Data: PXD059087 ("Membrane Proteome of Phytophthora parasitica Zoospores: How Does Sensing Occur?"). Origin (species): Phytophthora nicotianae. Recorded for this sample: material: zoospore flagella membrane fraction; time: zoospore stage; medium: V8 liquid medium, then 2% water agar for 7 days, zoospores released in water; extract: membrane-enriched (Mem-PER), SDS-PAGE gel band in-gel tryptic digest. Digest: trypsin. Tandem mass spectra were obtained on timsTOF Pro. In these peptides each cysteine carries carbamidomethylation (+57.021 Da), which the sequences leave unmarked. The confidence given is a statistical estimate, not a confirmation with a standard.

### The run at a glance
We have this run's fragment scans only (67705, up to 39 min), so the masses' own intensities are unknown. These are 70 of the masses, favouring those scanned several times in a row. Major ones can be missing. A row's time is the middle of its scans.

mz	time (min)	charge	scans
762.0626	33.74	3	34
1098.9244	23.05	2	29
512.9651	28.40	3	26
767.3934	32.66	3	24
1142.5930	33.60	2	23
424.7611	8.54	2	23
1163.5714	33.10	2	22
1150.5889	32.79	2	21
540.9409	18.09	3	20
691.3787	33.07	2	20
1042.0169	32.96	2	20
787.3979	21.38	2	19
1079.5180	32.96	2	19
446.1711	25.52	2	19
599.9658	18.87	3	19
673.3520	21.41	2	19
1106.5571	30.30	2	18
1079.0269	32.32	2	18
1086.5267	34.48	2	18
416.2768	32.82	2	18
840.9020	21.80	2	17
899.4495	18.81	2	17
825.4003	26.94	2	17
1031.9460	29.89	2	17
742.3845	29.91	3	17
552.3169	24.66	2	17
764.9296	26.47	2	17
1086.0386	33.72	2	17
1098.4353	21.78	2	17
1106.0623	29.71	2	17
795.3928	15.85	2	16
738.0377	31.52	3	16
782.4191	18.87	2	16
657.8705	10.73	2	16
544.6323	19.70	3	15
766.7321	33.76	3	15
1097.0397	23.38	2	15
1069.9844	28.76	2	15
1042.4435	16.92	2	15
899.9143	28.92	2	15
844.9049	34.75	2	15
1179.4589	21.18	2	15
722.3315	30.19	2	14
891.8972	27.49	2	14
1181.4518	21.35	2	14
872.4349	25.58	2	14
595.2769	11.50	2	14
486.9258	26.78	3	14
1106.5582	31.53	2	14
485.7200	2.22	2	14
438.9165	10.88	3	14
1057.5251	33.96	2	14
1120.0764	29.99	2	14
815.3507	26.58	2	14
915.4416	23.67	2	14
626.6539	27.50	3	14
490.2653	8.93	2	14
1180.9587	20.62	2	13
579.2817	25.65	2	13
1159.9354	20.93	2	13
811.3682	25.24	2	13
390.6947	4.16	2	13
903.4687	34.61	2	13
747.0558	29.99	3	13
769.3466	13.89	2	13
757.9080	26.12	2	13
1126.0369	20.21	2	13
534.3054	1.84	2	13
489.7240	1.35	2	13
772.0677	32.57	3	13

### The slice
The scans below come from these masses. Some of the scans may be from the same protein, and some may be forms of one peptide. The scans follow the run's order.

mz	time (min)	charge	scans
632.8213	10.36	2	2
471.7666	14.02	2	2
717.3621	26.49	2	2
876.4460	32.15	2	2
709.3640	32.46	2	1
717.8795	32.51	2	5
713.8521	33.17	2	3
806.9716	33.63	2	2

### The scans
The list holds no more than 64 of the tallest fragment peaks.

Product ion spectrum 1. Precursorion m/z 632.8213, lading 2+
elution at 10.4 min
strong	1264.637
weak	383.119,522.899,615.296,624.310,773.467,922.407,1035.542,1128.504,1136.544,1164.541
Fragment annotation:
prec-NH3++	624.31
y8	922.41
y10	1136.54
Plausible peptides:
- KTLDELEDSSK, 60%

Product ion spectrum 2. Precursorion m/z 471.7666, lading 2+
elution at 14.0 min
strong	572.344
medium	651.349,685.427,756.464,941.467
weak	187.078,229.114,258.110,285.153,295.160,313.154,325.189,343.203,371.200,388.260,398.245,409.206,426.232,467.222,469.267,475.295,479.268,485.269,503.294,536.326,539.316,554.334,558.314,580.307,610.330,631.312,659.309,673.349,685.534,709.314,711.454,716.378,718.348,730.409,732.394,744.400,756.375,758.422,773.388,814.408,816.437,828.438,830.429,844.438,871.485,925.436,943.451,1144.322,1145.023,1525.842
Fragment annotation:
b3	258.11
int. PSQ	313.15
b4	371.20
y3	388.26
y4	475.30
y5-H2O	554.33
y5	572.34
y6	685.43
y7	756.46
y8	871.49
Plausible peptides:
- ADALPSQIK, 99%

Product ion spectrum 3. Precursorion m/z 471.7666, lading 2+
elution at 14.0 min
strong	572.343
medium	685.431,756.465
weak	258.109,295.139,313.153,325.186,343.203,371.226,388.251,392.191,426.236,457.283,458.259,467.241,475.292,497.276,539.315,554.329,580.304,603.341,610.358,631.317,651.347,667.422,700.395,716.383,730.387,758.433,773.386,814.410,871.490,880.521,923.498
Same precursor as scan 2 and at about the same time. The peaks in common include that scan's b3, y3, y4, y5, y6, y7 and y8.
Fragment annotation:
b3	258.11
int. PSQ-H2O	295.14
int. PSQ	313.15
y3-NH3	371.23
y3	388.25
int. LPSQ	426.24
y4-H2O	457.28
y4-NH3	458.26
y4	475.29
y5-H2O	554.33
y5	572.34
y6-H2O	667.42
y6	685.43
y7	756.47
y8	871.49
Plausible peptides:
- ADALPSQIK, 99%

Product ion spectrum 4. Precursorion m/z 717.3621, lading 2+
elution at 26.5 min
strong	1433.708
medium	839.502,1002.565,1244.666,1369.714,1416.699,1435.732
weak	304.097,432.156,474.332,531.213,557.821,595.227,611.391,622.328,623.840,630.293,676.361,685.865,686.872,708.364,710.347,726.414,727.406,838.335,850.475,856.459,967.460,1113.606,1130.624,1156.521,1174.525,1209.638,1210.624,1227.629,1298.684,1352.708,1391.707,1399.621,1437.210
Fragment annotation:
b2	304.10
b3	432.16
y4	474.33
y5	611.39
y6	726.41
y7	839.50
y8	1002.57
y9-NH3	1113.61
y9	1130.62
b9-H2O	1156.52
b9	1174.53
y10	1244.67
prec	1433.71
Plausible peptides:
- [+42.0106]-M[+15.9949]NQYIDHTLLK, 99%

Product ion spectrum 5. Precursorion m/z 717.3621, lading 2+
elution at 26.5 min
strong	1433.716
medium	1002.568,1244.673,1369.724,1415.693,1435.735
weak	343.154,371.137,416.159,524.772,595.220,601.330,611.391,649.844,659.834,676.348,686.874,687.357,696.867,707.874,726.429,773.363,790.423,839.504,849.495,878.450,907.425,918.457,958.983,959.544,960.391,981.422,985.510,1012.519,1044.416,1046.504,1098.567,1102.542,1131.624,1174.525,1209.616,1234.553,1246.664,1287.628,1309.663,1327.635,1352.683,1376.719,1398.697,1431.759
The same precursor as scan 4 and at about the same time. Recurring here: scan 4's b9, y5, y7, y8 and y10.
Fragment annotation:
b4	595.22
y5	611.39
y7	839.50
b7	960.39
y8	1002.57
b8-NH3	1044.42
b9	1174.53
y10	1244.67
prec	1433.72
Plausible peptides:
- [+42.0106]-M[+15.9949]NQYIDHTLLK, 99%

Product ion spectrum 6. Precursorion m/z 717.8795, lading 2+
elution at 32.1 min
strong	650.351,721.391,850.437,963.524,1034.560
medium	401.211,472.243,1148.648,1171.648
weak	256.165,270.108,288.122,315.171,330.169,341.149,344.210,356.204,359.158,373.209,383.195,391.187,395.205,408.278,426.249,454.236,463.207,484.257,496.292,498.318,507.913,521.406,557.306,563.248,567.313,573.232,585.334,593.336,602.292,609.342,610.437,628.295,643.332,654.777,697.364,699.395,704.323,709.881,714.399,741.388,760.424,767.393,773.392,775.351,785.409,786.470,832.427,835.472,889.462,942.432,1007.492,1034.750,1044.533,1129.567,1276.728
Fragment annotation:
b3-H2O	270.11
b3	288.12
int. SEL	330.17
a4	373.21
b4-H2O	383.20
b4	401.21
b5-H2O	454.24
b5	472.24
b6-H2O	567.31
b6	585.33
y5	593.34
y6	650.35
y7	721.39
b8-H2O	767.39
b8	785.41
y8-H2O	832.43
y8	850.44
y9	963.52
y10	1034.56
Plausible peptides:
- ASELAIEAGADFIK, 99%

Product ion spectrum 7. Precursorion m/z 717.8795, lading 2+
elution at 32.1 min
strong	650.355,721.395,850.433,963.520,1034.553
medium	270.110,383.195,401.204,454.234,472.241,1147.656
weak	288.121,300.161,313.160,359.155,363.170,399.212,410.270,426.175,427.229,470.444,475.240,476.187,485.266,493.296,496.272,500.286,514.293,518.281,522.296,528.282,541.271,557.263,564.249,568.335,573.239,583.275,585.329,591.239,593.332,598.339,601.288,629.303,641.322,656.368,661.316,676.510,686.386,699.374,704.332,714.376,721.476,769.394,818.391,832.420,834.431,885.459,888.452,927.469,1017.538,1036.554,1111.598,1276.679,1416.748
Same precursor as scan 6 and at about the same time. The peaks in common include scan 6's b5, b6, y5, y6, y7, y8, y9 and y10.
Fragment annotation:
b3-H2O	270.11
b3	288.12
b4-H2O	383.20
b4	401.20
b5-H2O	454.23
b5	472.24
y4	522.30
b6	585.33
y5	593.33
y6	650.36
b7	714.38
y7	721.40
y8-H2O	832.42
y8	850.43
y9	963.52
y10-NH3	1017.54
y10	1034.55
y11	1147.66
y12	1276.68
Plausible peptides:
- ASELAIEAGADFIK, 99%

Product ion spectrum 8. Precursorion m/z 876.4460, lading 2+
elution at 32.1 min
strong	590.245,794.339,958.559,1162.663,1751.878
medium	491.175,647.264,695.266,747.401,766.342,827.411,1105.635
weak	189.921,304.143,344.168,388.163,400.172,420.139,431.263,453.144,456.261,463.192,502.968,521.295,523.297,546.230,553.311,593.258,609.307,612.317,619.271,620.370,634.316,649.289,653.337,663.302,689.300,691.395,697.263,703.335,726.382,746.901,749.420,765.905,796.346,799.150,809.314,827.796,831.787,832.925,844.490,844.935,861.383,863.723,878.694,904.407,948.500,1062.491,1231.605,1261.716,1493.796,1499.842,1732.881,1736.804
Fragment annotation:
b3	420.14
y9++	431.26
b4	491.18
y5	521.30
y11++	553.31
b5	590.25
a6	619.27
y6	620.37
b6	647.26
y7	691.40
y15++	746.90
y15++ isotope	747.40
a7	766.34
b7	794.34
y9-NH3	844.49
y10	958.56
y11	1105.64
y12	1162.66
b12	1231.61
y13	1261.72
Plausible peptides:
- VCCAVGFPLGAVTTATK, 99%

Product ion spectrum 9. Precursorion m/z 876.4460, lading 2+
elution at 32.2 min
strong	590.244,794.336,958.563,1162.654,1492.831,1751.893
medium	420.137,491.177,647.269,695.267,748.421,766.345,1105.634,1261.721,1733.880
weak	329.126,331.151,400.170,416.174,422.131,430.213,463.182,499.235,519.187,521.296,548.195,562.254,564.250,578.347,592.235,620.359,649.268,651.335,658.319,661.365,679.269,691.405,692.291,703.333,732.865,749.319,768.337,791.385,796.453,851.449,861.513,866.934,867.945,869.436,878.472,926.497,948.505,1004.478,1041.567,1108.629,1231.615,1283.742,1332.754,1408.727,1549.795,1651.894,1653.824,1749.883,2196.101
The same precursor as scan 8 and at about the same time. Recurring here: that scan's b12, y5, y6, y7, y10, y11, y12 and y13.
Fragment annotation:
b3	420.14
a4	463.18
b4	491.18
y5	521.30
a5	562.25
b5	590.24
y6	620.36
b6	647.27
y7	691.41
y8	748.42
a7	766.35
b7	794.34
y9	861.51
prec-NH3++	867.95
y10	958.56
b9	1004.48
y11	1105.63
y12	1162.65
b12	1231.62
y13	1261.72
y14	1332.75
prec	1751.89
Plausible peptides:
- VCCAVGFPLGAVTTATK, 99%

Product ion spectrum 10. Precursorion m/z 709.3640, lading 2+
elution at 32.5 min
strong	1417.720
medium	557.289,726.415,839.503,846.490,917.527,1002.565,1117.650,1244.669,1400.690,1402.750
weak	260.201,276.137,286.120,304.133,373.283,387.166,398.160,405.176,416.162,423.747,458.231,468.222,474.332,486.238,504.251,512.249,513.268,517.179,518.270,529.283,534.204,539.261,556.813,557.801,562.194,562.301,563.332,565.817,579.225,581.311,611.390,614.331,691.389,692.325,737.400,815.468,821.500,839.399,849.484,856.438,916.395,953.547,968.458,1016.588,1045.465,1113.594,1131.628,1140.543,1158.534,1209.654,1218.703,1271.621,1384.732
Against scan 4, this peptide measures about 16.00 Da lighter. The peaks in common include scan 4's y4, y5, y6, y7, y8 and y10. Shifted by that mass: that scan's b3 to 416.16, b9 to 1158.53.
Fragment annotation:
y2	260.20
y3	373.28
b3	416.16
y4	474.33
y9-H2O++	556.81
b4-NH3	562.19
y9++	565.82
b4	579.23
y5	611.39
y10-NH3++	614.33
y6	726.42
y7-H2O	821.50
y7	839.50
y8	1002.57
y9-NH3	1113.59
b9	1158.53
y10	1244.67
b10	1271.62
prec	1417.72
Plausible peptides:
- [+42.0106]-MNQYIDHTLLK, 99%

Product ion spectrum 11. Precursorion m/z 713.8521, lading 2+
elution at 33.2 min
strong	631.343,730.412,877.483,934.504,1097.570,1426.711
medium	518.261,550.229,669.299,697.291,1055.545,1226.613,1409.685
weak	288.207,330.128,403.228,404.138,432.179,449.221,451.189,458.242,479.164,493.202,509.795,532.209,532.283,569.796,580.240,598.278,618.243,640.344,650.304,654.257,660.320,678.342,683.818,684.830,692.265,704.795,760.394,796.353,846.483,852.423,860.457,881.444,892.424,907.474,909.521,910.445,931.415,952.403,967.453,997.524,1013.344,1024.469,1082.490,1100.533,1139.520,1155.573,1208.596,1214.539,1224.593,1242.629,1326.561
Fragment annotation:
y2	288.21
b3	330.13
y3	403.23
b4	493.20
y11++	678.34
y8	934.50
b8	967.45
b9	1024.47
y9	1097.57
y10-H2O	1208.60
y10	1226.61
Plausible peptides:
- AEEYDFVLGDIR, 60%

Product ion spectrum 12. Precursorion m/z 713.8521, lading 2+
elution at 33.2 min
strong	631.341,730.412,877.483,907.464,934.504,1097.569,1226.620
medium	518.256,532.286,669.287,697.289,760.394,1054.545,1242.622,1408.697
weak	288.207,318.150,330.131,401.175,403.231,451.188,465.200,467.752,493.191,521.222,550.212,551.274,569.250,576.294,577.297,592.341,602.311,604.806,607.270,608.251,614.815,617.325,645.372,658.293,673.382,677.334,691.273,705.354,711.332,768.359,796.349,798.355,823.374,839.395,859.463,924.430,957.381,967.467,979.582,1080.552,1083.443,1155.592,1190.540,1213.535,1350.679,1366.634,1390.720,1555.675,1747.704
Fragment annotation:
y2	288.21
b3	330.13
y3	403.23
a4	465.20
y8++	467.75
b4	493.19
y10-H2O++	604.81
y8	934.50
y9-NH3	1080.55
y9	1097.57
y10	1226.62
Plausible peptides:
- AEEYDFVLGDIR, 40%

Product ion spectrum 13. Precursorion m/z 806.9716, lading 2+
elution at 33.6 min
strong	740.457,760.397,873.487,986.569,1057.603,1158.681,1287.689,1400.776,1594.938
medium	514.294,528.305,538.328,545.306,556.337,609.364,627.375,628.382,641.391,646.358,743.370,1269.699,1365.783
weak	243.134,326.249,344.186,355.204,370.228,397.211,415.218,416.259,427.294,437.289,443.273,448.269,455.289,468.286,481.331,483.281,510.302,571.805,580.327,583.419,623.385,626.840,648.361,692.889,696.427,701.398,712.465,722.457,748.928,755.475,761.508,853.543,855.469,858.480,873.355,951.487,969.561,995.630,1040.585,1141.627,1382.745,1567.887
Fragment annotation:
int. LE	243.13
b3	326.25
int. LET	344.19
int. LETA	415.22
y3	416.26
a4	427.29
b4	455.29
b5-H2O	538.33
y4	545.31
b5	556.34
b6-H2O	609.36
b6	627.38
y5	646.36
a7	712.47
b7-H2O	722.46
b7	740.46
y6-NH3	743.37
y13-NH3++	748.93
y6	760.40
b8	853.54
y7-H2O	855.47
y7	873.49
y8	986.57
y9-NH3	1040.59
y9	1057.60
y10-NH3	1141.63
y11-H2O	1269.70
y11	1287.69
y12	1400.78
Plausible peptides:
- VILETALLNTEQIR, 99%

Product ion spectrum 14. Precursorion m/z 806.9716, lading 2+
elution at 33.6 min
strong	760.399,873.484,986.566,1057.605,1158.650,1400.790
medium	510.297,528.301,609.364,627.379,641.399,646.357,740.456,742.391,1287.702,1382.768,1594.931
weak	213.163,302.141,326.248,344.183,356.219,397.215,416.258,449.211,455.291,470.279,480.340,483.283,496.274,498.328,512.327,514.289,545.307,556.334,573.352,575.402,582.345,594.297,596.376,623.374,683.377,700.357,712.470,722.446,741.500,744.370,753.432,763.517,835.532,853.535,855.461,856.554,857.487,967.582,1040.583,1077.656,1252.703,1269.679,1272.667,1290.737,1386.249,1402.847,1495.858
The same precursor as scan 13 and at about the same time. Shared peaks include scan 13's y4, y5, y6, y7, y8, y9, y11 and y12.
Fragment annotation:
b2	213.16
b3	326.25
int. LET	344.18
int. ILE	356.22
y3	416.26
b4	455.29
y4	545.31
b5	556.33
b6-H2O	609.36
b6	627.38
y5	646.36
b7-H2O	722.45
b7	740.46
y6-H2O	742.39
y6	760.40
b8-H2O	835.53
b8	853.54
y7-H2O	855.46
y7	873.48
b9	967.58
y8	986.57
y9-NH3	1040.58
y9	1057.61
y10	1158.65
y11-H2O	1269.68
y11	1287.70
y12-H2O	1382.77
y12	1400.79
y13-H2O	1495.86
Plausible peptides:
- VILETALLNTEQIR, 99%

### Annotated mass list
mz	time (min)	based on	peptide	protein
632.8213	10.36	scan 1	KTLDELEDSSK (uncertain)	deoxyribose-phosphate aldolase (W2NSR2), if the peptide is right
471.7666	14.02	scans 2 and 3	ADALPSQIK	deoxyribose-phosphate aldolase (W2NSR2)
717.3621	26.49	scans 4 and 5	[+42.0106]-M[+15.9949]NQYIDHTLLK	deoxyribose-phosphate aldolase (W2NSR2)
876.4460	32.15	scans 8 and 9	VCCAVGFPLGAVTTATK	deoxyribose-phosphate aldolase (W2NSR2)
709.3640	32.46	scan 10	[+42.0106]-MNQYIDHTLLK	deoxyribose-phosphate aldolase (W2NSR2)
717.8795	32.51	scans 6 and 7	ASELAIEAGADFIK	deoxyribose-phosphate aldolase (W2NSR2)
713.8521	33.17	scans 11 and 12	AEEYDFVLGDIR (uncertain)	deoxyribose-phosphate aldolase (W2NSR2), if the peptide is right
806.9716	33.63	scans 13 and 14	VILETALLNTEQIR	deoxyribose-phosphate aldolase (W2NSR2)

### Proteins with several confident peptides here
- Scans 2, 3, 4, 5, 6, 7, 8, 9, 10, 13 and 14: 5 peptides of deoxyribose-phosphate aldolase (L914_05316, W2NSR2). These scans cover residues 1-20, 61-77, 129-142 and 144-157 of its 227 residues. Scans 1, 11 and 12 may belong here too.